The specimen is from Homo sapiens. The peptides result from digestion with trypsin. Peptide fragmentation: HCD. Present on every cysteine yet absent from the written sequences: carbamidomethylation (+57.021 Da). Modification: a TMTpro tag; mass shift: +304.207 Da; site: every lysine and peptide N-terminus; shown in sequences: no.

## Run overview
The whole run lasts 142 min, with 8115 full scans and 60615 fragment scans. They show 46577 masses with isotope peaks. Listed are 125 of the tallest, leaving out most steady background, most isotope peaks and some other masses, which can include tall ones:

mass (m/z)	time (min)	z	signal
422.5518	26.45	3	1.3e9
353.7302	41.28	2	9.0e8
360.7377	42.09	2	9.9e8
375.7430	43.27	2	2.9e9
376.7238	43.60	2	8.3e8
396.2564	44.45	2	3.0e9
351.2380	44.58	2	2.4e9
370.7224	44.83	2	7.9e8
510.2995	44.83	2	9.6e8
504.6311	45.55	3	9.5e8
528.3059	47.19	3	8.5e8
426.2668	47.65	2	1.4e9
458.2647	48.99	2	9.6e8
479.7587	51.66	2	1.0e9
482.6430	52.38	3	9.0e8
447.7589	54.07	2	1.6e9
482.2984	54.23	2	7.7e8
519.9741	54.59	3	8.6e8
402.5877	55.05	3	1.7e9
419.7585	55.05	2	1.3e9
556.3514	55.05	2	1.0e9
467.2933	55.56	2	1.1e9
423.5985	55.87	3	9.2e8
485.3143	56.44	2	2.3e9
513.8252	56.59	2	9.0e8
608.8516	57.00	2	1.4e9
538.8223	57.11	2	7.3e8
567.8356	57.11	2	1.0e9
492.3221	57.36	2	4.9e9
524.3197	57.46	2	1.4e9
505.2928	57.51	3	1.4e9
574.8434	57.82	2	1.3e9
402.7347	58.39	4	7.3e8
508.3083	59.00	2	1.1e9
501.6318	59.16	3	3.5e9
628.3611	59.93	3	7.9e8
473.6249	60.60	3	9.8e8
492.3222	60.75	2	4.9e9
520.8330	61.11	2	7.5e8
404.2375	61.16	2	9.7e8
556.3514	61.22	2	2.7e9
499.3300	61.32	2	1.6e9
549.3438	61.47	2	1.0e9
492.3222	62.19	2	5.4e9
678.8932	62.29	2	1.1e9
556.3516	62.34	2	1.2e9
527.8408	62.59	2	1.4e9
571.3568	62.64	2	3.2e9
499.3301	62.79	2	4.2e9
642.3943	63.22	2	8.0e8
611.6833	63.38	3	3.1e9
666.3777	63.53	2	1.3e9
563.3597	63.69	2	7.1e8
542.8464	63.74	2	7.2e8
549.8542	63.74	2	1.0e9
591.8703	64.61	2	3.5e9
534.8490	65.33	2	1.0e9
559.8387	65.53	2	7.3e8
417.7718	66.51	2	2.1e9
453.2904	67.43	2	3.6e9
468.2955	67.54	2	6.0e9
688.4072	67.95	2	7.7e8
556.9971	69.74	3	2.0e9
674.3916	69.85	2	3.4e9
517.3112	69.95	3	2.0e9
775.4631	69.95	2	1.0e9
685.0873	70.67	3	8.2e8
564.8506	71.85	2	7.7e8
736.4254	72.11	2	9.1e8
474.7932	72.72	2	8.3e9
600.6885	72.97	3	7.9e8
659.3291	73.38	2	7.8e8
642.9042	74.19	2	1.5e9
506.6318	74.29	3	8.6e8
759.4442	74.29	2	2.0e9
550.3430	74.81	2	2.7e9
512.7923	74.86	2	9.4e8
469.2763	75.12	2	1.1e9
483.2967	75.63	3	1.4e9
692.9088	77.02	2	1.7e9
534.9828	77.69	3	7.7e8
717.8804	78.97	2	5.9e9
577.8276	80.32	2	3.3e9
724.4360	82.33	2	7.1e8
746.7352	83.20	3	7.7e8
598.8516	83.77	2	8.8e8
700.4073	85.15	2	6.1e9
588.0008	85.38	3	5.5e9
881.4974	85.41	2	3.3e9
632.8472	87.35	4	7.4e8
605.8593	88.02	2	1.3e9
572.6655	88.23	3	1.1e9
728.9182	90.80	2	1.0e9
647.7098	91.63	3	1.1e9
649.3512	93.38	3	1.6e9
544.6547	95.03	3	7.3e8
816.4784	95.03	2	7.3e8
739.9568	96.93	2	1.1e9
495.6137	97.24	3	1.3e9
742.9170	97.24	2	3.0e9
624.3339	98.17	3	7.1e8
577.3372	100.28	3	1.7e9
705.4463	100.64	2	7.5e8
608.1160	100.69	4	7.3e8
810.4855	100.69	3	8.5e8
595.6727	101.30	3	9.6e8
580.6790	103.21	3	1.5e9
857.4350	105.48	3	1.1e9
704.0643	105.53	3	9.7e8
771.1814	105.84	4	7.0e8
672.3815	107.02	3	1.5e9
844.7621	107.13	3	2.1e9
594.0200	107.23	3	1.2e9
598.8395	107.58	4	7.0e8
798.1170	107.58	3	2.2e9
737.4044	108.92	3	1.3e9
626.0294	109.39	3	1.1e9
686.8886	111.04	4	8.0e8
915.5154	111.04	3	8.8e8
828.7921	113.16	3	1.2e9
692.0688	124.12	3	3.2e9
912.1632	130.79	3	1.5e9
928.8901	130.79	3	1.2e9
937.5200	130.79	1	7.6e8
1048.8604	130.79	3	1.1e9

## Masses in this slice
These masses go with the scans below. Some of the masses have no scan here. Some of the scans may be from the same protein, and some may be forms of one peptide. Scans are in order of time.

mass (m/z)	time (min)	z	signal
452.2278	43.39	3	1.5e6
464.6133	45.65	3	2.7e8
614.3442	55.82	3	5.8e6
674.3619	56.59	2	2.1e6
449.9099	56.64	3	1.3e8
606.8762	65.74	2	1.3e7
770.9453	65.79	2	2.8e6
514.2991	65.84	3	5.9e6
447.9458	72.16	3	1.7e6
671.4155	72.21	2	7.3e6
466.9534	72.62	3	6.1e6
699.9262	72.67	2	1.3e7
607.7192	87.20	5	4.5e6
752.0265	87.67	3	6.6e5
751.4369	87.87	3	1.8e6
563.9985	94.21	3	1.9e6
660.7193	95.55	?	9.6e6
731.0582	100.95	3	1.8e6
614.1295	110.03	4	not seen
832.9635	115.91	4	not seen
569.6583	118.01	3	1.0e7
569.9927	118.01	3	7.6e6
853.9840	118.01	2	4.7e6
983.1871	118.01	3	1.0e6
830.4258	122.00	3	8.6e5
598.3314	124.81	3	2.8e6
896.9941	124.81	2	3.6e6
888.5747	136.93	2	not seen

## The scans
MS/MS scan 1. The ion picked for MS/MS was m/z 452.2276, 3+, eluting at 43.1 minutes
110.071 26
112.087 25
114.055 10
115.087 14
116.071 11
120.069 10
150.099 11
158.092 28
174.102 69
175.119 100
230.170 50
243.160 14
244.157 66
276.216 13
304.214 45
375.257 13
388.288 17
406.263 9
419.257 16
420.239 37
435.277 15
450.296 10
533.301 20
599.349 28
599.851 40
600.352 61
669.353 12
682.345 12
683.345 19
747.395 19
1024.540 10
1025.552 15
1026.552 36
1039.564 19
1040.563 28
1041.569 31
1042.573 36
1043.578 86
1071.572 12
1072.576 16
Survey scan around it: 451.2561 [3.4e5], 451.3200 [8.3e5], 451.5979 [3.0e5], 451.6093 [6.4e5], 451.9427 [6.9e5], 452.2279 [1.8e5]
Peptide matches: none found

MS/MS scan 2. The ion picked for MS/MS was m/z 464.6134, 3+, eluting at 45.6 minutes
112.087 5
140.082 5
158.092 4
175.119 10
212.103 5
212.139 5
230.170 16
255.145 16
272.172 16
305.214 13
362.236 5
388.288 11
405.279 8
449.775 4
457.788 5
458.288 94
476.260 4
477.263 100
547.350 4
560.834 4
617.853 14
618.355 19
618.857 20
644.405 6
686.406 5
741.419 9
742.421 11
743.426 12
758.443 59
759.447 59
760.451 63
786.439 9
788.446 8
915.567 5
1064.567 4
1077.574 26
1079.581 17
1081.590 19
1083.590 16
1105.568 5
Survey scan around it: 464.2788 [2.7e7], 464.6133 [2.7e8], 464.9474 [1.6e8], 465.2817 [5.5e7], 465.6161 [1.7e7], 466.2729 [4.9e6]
Peptide matches:
1. GDPNKPR	firm
Fragment ions: {"immonium R-NH3": 112.087, "y1-NH3": 158.092, "y1": 175.119, "y2-NH3": 255.145, "y2": 272.172, "intact tag": 305.214, "b1": 362.236, "y5-NH3^2+": 449.775, "y5^2+": 458.288, "b2": 477.263, "b5^2+": 560.834, "int PNK": 644.405, "y5": 915.567}

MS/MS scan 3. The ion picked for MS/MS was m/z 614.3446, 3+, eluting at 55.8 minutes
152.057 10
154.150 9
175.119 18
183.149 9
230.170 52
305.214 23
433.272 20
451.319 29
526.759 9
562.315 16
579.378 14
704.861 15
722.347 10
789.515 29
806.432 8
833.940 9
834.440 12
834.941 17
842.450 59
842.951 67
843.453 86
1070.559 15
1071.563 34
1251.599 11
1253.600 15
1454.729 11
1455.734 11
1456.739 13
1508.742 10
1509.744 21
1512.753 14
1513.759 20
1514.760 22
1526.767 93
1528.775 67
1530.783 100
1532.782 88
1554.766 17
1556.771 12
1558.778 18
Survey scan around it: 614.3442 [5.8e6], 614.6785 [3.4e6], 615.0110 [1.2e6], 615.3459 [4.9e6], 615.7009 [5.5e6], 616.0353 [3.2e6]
Peptide matches:
1. QECSSRPLQK	good
Fragment ions: {"intact tag": 305.214, "b1": 433.272, "y1": 451.319, "b6^2+": 526.759, "b2": 562.315, "y2": 579.378, "b3": 722.347, "y4": 789.515}

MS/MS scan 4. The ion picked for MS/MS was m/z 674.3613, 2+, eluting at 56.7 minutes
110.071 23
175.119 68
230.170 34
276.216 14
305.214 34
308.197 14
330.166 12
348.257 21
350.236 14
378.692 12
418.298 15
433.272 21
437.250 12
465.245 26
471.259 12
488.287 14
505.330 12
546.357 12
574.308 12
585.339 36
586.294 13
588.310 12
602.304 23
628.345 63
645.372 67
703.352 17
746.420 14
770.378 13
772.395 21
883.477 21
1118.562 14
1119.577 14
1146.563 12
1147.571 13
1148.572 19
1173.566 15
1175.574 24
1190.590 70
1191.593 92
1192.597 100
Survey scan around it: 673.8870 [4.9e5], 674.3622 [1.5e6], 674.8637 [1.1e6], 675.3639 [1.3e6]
Peptide matches:
1. CHTPPLYR	firm
Fragment ions: {"immonium H": 110.071, "y1": 175.119, "intact tag": 305.214, "int PPL": 308.197, "a1": 437.250, "b1": 465.245, "int PPLY": 471.259, "a2": 574.308, "b2": 602.304, "y5-NH3": 628.345, "y5": 645.372, "b3": 703.352, "y6": 746.420, "y7": 883.477}

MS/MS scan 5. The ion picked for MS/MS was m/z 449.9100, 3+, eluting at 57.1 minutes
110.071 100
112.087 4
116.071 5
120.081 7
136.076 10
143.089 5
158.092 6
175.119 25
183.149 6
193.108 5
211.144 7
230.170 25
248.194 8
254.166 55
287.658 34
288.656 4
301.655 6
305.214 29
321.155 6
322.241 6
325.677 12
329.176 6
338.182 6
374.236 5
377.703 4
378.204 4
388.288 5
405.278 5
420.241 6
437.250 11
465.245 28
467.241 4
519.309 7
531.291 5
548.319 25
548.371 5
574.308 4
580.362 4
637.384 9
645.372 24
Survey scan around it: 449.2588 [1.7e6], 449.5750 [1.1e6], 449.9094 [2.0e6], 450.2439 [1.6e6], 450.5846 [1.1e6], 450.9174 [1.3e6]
Same neutral mass as scan 4, at another charge and at about the same time. The peaks in common include that scan's b1, y1 and y5.
Peptide matches:
1. CHTPPLYR	firm
Fragment ions: {"immonium H": 110.071, "immonium R-NH3": 112.087, "immonium Y": 136.076, "y1-NH3": 158.092, "y1": 175.119, "int PL-CO": 183.149, "int PL": 211.144, "b2^2+": 301.655, "intact tag": 305.214, "y2-NH3": 321.155, "y2": 338.182, "a1": 437.250, "b1": 465.245, "y4-NH3": 531.291, "y4": 548.319, "a2": 574.308, "y5": 645.372}

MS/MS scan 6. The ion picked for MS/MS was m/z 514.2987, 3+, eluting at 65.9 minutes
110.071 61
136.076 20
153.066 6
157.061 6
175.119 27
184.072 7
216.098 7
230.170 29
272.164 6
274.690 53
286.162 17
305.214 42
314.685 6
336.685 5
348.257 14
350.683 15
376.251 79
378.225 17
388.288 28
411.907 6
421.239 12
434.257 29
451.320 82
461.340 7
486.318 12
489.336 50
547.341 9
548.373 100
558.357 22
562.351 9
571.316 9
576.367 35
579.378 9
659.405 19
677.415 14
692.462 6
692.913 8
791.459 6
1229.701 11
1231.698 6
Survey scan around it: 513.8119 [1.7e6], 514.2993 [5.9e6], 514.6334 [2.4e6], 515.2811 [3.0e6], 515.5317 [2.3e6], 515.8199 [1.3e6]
Peptide matches:
1. ALSTNSDPK	firm
Fragment ions: {"int TN": 216.098, "y2^2+": 274.690, "intact tag": 305.214, "a1": 348.257, "b1": 376.251, "y1": 451.320, "a2": 461.340, "b2": 489.336, "y2": 548.373, "b3-H2O": 558.357, "b3": 576.367, "b4-H2O": 659.405, "b4": 677.415, "b5": 791.459}

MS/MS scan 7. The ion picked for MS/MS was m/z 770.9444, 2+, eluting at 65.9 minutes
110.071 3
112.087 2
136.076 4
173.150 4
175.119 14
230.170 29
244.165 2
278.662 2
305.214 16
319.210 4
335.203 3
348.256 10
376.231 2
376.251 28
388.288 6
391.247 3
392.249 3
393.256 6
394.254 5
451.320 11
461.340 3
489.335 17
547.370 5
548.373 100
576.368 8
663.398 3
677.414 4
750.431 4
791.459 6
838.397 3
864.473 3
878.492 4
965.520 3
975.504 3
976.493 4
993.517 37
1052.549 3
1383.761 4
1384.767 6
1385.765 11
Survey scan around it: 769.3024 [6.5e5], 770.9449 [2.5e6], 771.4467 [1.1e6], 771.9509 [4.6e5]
Same neutral mass as scan 6, in a different charge state and at about the same time. Recurring here: scan 6's b1, b2, b3, b4, b5, y1 and y2.
Peptide matches:
1. ALSTNSDPK	firm
Fragment ions: {"intact tag": 305.214, "a1": 348.256, "b1": 376.251, "y1": 451.320, "a2": 461.340, "b2": 489.335, "y2": 548.373, "b3": 576.368, "y3": 663.398, "b4": 677.414, "y4": 750.431, "b5": 791.459, "y5": 864.473, "b6": 878.492, "y6": 965.520, "b7-H2O": 975.504, "b7-NH3": 976.493, "b7": 993.517, "y7": 1052.549}

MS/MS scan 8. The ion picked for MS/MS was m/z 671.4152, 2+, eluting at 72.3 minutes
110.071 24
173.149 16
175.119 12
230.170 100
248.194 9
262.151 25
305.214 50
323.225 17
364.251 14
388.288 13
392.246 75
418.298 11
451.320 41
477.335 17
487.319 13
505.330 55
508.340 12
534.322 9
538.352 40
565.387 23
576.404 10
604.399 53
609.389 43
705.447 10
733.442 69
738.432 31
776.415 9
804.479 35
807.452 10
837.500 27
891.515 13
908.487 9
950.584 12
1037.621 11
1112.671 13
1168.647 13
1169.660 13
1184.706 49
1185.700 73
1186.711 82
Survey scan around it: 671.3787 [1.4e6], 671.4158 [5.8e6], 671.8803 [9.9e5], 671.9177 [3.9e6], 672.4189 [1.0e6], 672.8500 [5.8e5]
Peptide matches:
1. SIVEASK	firm
Fragment ions: {"intact tag": 305.214, "a1": 364.251, "b1": 392.246, "y1": 451.320, "a2": 477.335, "b2-H2O": 487.319, "b2": 505.330, "y2": 538.352, "a3": 576.404, "b3": 604.399, "y3": 609.389, "a4": 705.447, "b4": 733.442, "y4": 738.432, "b5": 804.479, "y5": 837.500, "b6": 891.515, "y6": 950.584}

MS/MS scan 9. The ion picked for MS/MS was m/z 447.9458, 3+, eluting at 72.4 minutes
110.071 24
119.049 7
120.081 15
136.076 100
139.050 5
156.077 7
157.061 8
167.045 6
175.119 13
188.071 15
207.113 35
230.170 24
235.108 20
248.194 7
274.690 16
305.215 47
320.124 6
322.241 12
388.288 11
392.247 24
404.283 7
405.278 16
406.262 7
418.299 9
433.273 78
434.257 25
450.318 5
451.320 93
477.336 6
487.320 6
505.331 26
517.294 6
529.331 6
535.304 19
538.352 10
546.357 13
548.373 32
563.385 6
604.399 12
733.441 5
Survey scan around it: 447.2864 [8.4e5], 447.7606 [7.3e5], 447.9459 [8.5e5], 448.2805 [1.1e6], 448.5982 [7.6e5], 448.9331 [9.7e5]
The same neutral mass as scan 8, at another charge and at about the same time. Recurring here: scan 8's b1, b2, b3, b4, y1 and y2.
Peptide matches:
1. SIVEASK	firm
Fragment ions: {"intact tag": 305.215, "b1": 392.247, "y1": 451.320, "a2": 477.336, "b2-H2O": 487.320, "b2": 505.331, "y2": 538.352, "b3": 604.399, "b4": 733.441}

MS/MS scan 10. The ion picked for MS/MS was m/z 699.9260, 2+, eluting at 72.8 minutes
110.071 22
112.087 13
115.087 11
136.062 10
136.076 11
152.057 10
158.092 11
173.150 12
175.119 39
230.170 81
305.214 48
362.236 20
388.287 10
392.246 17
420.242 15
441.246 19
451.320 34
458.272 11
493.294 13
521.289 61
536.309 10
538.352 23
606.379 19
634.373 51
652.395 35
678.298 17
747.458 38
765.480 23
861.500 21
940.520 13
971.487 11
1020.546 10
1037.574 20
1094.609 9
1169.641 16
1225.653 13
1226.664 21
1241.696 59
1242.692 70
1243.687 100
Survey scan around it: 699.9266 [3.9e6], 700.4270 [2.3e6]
Peptide matches:
1. SEIINSK	firm
Fragment ions: {"intact tag": 305.214, "b1": 392.246, "y1": 451.320, "a2": 493.294, "b2": 521.289, "y2": 538.352, "a3": 606.379, "b3": 634.373, "y3": 652.395, "b4": 747.458, "y4": 765.480, "b5": 861.500}

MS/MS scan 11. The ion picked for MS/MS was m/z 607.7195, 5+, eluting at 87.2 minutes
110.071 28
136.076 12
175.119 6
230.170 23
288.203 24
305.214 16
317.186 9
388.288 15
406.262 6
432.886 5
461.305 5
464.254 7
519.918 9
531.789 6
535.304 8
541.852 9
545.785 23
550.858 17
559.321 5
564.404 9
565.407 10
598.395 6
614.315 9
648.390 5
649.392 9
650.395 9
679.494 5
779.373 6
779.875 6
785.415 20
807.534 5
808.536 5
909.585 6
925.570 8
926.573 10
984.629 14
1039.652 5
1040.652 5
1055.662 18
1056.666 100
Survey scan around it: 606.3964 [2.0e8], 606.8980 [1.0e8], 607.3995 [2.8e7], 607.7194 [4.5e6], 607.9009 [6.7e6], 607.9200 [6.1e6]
Peptide matches:
1. RGDFFYHSENPKYPEVGDLR	good
Fragment ions: {"immonium H": 110.071, "immonium Y": 136.076, "y1": 175.119, "y2": 288.203, "intact tag": 305.214, "b3^2+": 317.186, "b5^2+": 464.254, "b10^3+": 519.918, "b6^2+": 545.785, "y5": 559.321, "b7^2+": 614.315, "b10^2+": 779.373, "b10^2+ M+1": 779.875, "y7": 785.415}

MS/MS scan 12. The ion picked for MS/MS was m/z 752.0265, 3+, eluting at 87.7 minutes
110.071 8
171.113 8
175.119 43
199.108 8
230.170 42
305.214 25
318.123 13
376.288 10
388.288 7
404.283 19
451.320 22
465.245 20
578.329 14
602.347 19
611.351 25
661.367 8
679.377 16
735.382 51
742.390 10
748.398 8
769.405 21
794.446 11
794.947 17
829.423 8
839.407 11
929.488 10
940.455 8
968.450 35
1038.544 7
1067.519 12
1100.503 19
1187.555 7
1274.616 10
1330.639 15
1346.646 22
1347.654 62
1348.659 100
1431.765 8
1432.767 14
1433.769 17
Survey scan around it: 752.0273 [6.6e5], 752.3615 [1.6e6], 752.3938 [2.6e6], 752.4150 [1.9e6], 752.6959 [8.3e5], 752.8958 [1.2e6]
Peptide matches:
1. CLTCEVPTCSMCK	firm
Fragment ions: {"intact tag": 305.214, "y1": 451.320, "b1": 465.245, "b2": 578.329, "y2": 611.351, "b3-H2O": 661.367, "b3": 679.377, "y3": 742.390, "y4": 829.423, "b4": 839.407, "a5": 940.455, "b5": 968.450, "b6": 1067.519, "y7": 1187.555}

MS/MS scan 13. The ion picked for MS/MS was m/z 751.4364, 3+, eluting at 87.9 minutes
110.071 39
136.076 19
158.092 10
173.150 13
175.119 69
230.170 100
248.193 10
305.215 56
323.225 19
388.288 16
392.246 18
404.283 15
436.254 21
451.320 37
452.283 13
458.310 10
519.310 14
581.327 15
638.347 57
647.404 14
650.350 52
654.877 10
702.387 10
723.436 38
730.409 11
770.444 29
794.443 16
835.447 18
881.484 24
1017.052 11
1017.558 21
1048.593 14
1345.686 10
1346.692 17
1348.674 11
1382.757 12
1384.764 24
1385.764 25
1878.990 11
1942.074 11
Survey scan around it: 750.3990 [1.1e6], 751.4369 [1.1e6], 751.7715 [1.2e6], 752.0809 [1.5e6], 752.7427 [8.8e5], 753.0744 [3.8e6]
Peptide matches:
1. SVSAADLEKYEK	good
Fragment ions: {"immonium Y": 136.076, "intact tag": 305.215, "b1": 392.246, "y1": 451.320, "b6": 835.447, "y10^2+": 881.484}

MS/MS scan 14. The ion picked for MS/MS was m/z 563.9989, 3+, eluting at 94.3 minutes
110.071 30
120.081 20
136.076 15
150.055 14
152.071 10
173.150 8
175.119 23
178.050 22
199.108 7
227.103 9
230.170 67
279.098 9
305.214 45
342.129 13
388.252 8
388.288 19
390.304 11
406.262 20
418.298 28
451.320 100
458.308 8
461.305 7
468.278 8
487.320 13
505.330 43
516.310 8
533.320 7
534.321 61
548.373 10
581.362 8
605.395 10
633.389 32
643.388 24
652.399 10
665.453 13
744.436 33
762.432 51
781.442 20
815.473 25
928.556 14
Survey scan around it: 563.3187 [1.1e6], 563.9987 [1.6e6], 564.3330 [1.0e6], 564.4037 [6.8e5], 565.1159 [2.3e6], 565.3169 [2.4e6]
Peptide matches:
1. TQVELATGQLGLR	firm
Fragment ions: {"y1": 175.119, "intact tag": 305.214, "b1": 406.262, "y4": 458.308, "b2-H2O": 516.310, "b2": 534.321, "a3": 605.395, "b3": 633.389, "y6": 643.388, "y7": 744.436, "b4": 762.432, "y8": 815.473, "y9": 928.556}

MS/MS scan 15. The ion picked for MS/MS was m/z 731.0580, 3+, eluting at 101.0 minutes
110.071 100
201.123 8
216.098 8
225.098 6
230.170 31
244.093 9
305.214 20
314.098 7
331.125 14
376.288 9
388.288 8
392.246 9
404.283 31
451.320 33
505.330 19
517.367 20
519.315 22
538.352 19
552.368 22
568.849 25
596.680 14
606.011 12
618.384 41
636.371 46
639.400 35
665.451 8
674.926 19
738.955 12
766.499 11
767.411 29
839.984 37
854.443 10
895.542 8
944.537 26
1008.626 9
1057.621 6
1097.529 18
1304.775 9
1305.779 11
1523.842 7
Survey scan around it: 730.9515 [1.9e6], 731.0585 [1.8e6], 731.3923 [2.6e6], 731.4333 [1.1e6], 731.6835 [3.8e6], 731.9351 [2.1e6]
Peptide matches:
1. SIMMSQDLENVTSK	firm
Fragment ions: {"intact tag": 305.214, "int SQD": 331.125, "b1": 392.246, "y1": 451.320, "b2": 505.330, "y2": 538.352, "b3": 636.371, "y3": 639.400, "b4": 767.411, "b5": 854.443, "b7": 1097.529}
Probable second peptide in the scan: QKGDVVLQSDHVIETLTK, 4+, precursor 731.43. Ions: y2 552.368, y3 665.451, y4 766.499, y5 895.542, y6 1008.626

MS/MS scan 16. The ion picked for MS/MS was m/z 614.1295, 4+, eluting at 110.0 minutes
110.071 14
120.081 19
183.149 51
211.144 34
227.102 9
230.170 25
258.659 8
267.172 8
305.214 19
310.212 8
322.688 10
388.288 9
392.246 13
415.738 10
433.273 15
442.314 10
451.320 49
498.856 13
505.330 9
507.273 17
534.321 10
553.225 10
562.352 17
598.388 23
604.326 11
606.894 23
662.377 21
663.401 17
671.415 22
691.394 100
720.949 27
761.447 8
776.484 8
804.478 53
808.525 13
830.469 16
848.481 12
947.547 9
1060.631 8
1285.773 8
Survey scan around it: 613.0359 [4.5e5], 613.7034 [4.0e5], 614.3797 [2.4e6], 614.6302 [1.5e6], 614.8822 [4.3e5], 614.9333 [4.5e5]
Peptide matches: unassigned

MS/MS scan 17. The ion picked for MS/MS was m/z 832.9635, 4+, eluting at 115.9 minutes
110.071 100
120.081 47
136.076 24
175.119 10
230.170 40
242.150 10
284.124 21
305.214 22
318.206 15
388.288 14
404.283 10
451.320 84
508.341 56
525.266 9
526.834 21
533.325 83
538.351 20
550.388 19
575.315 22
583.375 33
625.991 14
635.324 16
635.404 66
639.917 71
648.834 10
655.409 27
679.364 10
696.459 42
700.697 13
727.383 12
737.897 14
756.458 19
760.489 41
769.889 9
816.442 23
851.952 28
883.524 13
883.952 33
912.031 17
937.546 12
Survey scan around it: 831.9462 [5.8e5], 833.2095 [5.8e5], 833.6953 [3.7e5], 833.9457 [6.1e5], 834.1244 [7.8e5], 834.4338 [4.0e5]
Peptide matches:
1. VKSELLIQMDGVGGALENDDPSK selected as M+1	firm
Fragment ions: {"int GAL": 242.150, "intact tag": 305.214, "y3^2+": 318.206, "b1": 404.283, "y1": 451.320, "b4^2+": 526.834, "y2": 538.351, "b5^2+": 583.375, "y3": 635.404, "b6^2+": 639.917, "b7^2+": 696.459, "b8^2+": 760.489, "b10^2+": 883.524, "b11^2+": 912.031}

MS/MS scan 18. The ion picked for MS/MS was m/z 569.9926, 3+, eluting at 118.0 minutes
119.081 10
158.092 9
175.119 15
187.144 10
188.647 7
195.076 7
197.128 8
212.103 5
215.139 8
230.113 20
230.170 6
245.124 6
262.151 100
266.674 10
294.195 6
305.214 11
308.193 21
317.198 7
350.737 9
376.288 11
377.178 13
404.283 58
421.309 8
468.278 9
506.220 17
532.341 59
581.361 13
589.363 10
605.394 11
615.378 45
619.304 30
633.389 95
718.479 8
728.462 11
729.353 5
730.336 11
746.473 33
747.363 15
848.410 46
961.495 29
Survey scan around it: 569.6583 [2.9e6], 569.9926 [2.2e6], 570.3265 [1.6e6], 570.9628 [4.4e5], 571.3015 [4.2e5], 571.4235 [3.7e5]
Peptide matches:
1. VQTIITQLEDSR selected as M+1	firm
Fragment ions: {"y1-NH3": 158.092, "y1": 175.119, "int TI-CO": 187.144, "int TI-H2O": 197.128, "int QT-H2O": 212.103, "int TI": 215.139, "int QT": 230.113, "y2-NH3": 245.124, "y2": 262.151, "intact tag": 305.214, "a1": 376.288, "y3": 377.178, "b1": 404.283, "y4": 506.220, "b2": 532.341, "a3": 605.394, "b3-H2O": 615.378, "y5": 619.304, "b3": 633.389, "a4": 718.479, "b4-H2O": 728.462, "y6-H2O": 729.353, "y6-NH3": 730.336, "b4": 746.473, "y6": 747.363, "y7": 848.410, "y8": 961.495}

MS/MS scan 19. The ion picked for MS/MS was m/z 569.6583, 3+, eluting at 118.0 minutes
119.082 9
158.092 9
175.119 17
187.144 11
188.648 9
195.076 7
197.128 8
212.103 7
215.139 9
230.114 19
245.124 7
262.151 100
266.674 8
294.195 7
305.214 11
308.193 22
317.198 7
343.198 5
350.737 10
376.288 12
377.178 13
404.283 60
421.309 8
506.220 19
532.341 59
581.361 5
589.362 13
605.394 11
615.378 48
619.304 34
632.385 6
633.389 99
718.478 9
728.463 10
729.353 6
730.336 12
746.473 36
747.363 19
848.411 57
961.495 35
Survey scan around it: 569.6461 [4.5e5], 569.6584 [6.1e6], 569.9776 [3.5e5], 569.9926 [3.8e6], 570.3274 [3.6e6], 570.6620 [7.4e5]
Peptide matches:
1. VQTIITQLEDSR	firm
Fragment ions: {"y1-NH3": 158.092, "y1": 175.119, "int TI-CO": 187.144, "int TI-H2O": 197.128, "int QT-H2O": 212.103, "int TI": 215.139, "int QT": 230.114, "y2-NH3": 245.124, "y2": 262.151, "intact tag": 305.214, "int QTI": 343.198, "a1": 376.288, "y3": 377.178, "b1": 404.283, "y4": 506.220, "b2": 532.341, "a3": 605.394, "b3-H2O": 615.378, "y5": 619.304, "b3": 633.389, "a4": 718.478, "b4-H2O": 728.463, "y6-H2O": 729.353, "y6-NH3": 730.336, "b4": 746.473, "y6": 747.363, "y7": 848.411, "y8": 961.495}

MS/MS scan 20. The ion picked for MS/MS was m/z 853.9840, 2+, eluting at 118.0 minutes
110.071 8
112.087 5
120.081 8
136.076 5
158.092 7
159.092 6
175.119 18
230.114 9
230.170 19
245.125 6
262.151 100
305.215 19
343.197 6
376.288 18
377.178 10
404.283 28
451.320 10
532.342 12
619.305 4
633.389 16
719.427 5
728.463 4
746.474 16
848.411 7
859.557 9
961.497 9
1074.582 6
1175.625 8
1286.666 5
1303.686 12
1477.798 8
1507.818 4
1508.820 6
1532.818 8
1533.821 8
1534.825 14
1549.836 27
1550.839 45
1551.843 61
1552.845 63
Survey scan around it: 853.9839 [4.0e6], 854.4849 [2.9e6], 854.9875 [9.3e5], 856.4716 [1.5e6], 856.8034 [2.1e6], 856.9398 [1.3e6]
Same neutral mass as scan 19, at another charge and at about the same time. The peaks in common include scan 19's b3, b4, y1, y2, y3, y5, y7 and y8.
Peptide matches:
1. VQTIITQLEDSR	firm
Fragment ions: {"immonium R-NH3": 112.087, "y1-NH3": 158.092, "y1": 175.119, "int QT": 230.114, "y2-NH3": 245.125, "y2": 262.151, "intact tag": 305.215, "int QTI": 343.197, "a1": 376.288, "y3": 377.178, "b1": 404.283, "b2": 532.342, "y5": 619.305, "b3": 633.389, "b4-H2O": 728.463, "b4": 746.474, "y7": 848.411, "b5": 859.557, "y8": 961.497, "y9": 1074.582, "y10": 1175.625, "y11-NH3": 1286.666, "y11": 1303.686}

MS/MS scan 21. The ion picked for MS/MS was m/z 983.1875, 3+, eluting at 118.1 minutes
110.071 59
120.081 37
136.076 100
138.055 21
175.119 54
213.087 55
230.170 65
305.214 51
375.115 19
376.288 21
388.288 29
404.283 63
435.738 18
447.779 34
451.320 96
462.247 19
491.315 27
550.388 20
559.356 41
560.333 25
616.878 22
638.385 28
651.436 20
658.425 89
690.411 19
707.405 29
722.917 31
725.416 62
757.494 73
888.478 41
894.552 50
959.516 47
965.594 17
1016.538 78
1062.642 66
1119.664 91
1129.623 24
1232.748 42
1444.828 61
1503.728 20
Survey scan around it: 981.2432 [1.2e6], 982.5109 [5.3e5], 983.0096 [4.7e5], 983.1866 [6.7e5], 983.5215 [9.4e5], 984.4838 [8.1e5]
Peptide matches:
1. VSFSYAGLSGDDPDLGPAHVVTVIAR	firm
Fragment ions: {"immonium H": 110.071, "immonium F": 120.081, "immonium Y": 136.076, "y1": 175.119, "int DP": 213.087, "intact tag": 305.214, "int SGDD": 375.115, "a1": 376.288, "b1": 404.283, "y8^2+": 447.779, "b2": 491.315, "y5": 559.356, "y11^2+": 560.333, "y12^2+": 616.878, "b3": 638.385, "y6": 658.425, "b4-H2O": 707.405, "y14^2+": 722.917, "b4": 725.416, "y7": 757.494, "b5": 888.478, "y8": 894.552, "b6": 959.516, "y9": 965.594, "b7": 1016.538, "y10": 1062.642, "y11": 1119.664, "b8": 1129.623, "y12": 1232.748, "y14": 1444.828, "b12": 1503.728}

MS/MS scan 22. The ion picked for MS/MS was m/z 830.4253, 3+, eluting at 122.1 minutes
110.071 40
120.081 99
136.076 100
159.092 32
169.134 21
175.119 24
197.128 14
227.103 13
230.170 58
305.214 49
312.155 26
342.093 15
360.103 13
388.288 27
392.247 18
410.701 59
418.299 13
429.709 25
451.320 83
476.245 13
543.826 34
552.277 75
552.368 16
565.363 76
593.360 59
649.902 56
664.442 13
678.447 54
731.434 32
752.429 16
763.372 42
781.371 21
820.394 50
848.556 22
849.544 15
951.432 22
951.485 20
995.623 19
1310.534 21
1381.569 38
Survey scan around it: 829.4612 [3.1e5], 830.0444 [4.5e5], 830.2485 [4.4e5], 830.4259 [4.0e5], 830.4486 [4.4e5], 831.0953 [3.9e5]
Peptide matches:
1. SCPNGMEDDAIFGILNK	firm
Fragment ions: {"immonium F": 120.081, "intact tag": 305.214, "int EDD-H2O": 342.093, "int EDD": 360.103, "b1": 392.247, "y1": 451.320, "b2": 552.277, "y2": 565.363, "y3": 678.447, "b4": 763.372, "b5": 820.394, "y5": 848.556, "b6": 951.432, "y6": 995.623, "b9": 1310.534, "b10": 1381.569}

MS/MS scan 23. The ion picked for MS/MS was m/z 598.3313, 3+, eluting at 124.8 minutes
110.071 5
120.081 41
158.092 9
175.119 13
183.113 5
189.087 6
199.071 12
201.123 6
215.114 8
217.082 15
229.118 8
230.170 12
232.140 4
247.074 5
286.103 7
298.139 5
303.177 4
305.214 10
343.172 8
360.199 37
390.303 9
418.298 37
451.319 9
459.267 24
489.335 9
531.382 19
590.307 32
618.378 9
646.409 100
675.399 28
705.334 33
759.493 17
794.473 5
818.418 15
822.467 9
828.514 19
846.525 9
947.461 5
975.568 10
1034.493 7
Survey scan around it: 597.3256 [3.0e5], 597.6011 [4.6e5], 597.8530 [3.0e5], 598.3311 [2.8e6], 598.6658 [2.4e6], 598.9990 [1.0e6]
Peptide matches:
1. LLDISELDMVGAGR	firm
Fragment ions: {"y1-NH3": 158.092, "y1": 175.119, "int IS-H2O": 183.113, "int SE-CO": 189.087, "int SE-H2O": 199.071, "int IS": 201.123, "y2-NH3": 215.114, "int SE": 217.082, "int LD": 229.118, "y2": 232.140, "int DM": 247.074, "y3": 303.177, "intact tag": 305.214, "y4-NH3": 343.172, "y4": 360.199, "a1": 390.303, "b1": 418.298, "y5": 459.267, "b2": 531.382, "y6": 590.307, "b3": 646.409, "y7": 705.334, "b4": 759.493, "y8": 818.418, "b5-H2O": 828.514, "b5": 846.525, "y9": 947.461, "b6": 975.568, "y10": 1034.493}

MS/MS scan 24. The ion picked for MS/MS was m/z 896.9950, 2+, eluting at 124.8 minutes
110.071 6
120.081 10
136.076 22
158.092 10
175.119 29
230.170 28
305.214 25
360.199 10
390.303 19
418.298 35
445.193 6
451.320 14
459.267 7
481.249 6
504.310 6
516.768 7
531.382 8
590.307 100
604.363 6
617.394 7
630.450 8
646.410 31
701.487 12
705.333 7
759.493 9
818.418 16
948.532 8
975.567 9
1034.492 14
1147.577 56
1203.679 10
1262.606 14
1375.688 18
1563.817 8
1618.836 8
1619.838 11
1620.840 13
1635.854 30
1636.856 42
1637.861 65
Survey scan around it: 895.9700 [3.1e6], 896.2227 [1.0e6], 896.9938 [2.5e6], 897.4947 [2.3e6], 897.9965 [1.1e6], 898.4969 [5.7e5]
Same neutral mass as scan 23, in a different charge state and at about the same time. Recurring here: scan 23's b6, y1, y4, y5, y6, y7, y8 and y10.
Peptide matches:
1. LLDISELDMVGAGR	firm
Fragment ions: {"y1-NH3": 158.092, "y1": 175.119, "intact tag": 305.214, "y4": 360.199, "a1": 390.303, "b1": 418.298, "int DISE": 445.193, "y5": 459.267, "b2": 531.382, "y6": 590.307, "b3": 646.410, "y7": 705.333, "b4": 759.493, "y8": 818.418, "b6": 975.567, "y10": 1034.492, "y11": 1147.577, "b8": 1203.679, "y12": 1262.606, "y13": 1375.688}

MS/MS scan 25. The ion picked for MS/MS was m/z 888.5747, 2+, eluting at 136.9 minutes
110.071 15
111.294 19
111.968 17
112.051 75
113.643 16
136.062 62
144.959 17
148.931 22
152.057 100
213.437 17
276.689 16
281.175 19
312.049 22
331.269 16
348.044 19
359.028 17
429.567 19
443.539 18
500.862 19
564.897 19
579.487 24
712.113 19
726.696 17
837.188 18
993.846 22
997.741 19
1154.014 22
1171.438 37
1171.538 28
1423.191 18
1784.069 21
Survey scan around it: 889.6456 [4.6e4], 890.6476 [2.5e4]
Peptide matches: unassigned

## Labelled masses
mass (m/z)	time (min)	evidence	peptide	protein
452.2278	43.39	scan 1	unknown	-
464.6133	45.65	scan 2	GDPNKPR	HMGB2
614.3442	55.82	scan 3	QECSSRPLQK	TRIM63
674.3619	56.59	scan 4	CHTPPLYR	RPL18A
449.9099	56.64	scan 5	CHTPPLYR	RPL18A
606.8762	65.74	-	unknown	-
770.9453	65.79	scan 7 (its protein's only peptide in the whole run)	ALSTNSDPK	OXSM (rests on one peptide)
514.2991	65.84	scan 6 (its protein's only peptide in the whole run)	ALSTNSDPK	OXSM (rests on one peptide)
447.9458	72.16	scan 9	SIVEASK	TRIM63
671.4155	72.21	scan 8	SIVEASK	TRIM63
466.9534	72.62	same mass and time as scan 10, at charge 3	SEIINSK	TMEM43
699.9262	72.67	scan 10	SEIINSK	TMEM43
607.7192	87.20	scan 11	RGDFFYHSENPKYPEVGDLR	TMEM43
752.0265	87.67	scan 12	CLTCEVPTCSMCK	TRIM63
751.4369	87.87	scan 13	SVSAADLEKYEK	KATNAL1
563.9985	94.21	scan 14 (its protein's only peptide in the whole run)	TQVELATGQLGLR	DCAF11 (rests on one peptide)
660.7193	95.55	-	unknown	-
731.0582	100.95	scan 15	SIMMSQDLENVTSK	SSH1
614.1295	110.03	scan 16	unknown	-
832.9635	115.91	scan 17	VKSELLIQMDGVGGALENDDPSK selected as M+1	KATNAL1
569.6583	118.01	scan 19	VQTIITQLEDSR	TRIM63
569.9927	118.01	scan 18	VQTIITQLEDSR selected as M+1	TRIM63
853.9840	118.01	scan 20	VQTIITQLEDSR	TRIM63
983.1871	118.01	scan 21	VSFSYAGLSGDDPDLGPAHVVTVIAR	TMEM43
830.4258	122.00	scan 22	SCPNGMEDDAIFGILNK	SSH1
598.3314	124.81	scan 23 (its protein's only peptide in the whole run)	LLDISELDMVGAGR	NELFA (rests on one peptide)
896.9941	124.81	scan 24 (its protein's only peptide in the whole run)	LLDISELDMVGAGR	NELFA (rests on one peptide)
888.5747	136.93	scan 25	unknown	-

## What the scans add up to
- Scans 3, 8, 9, 12, 18, 19 and 20: 4 peptides of E3 ubiquitin-protein ligase TRIM63 (TRIM63, Q969Q1). These scans cover residues 107-116, 134-146, 184-195 and 285-291 of its 353 residues.
- Scans 10, 11 and 21: 3 peptides of Transmembrane protein 43 (TMEM43, Q9BTV4). These scans cover residues 153-159 and 221-266 of its 400 residues.
- Scans 13 and 17: 2 peptides of Katanin p60 ATPase-containing subunit A-like 1 (KATNAL1, Q9BW62). These scans cover residues 328-350 and 471-482 of its 490 residues.
- Scans 15 and 22: 2 peptides of Protein phosphatase Slingshot homolog 1 (SSH1, Q8WYL5). These scans cover residues 261-274 and 625-641 of its 1049 residues.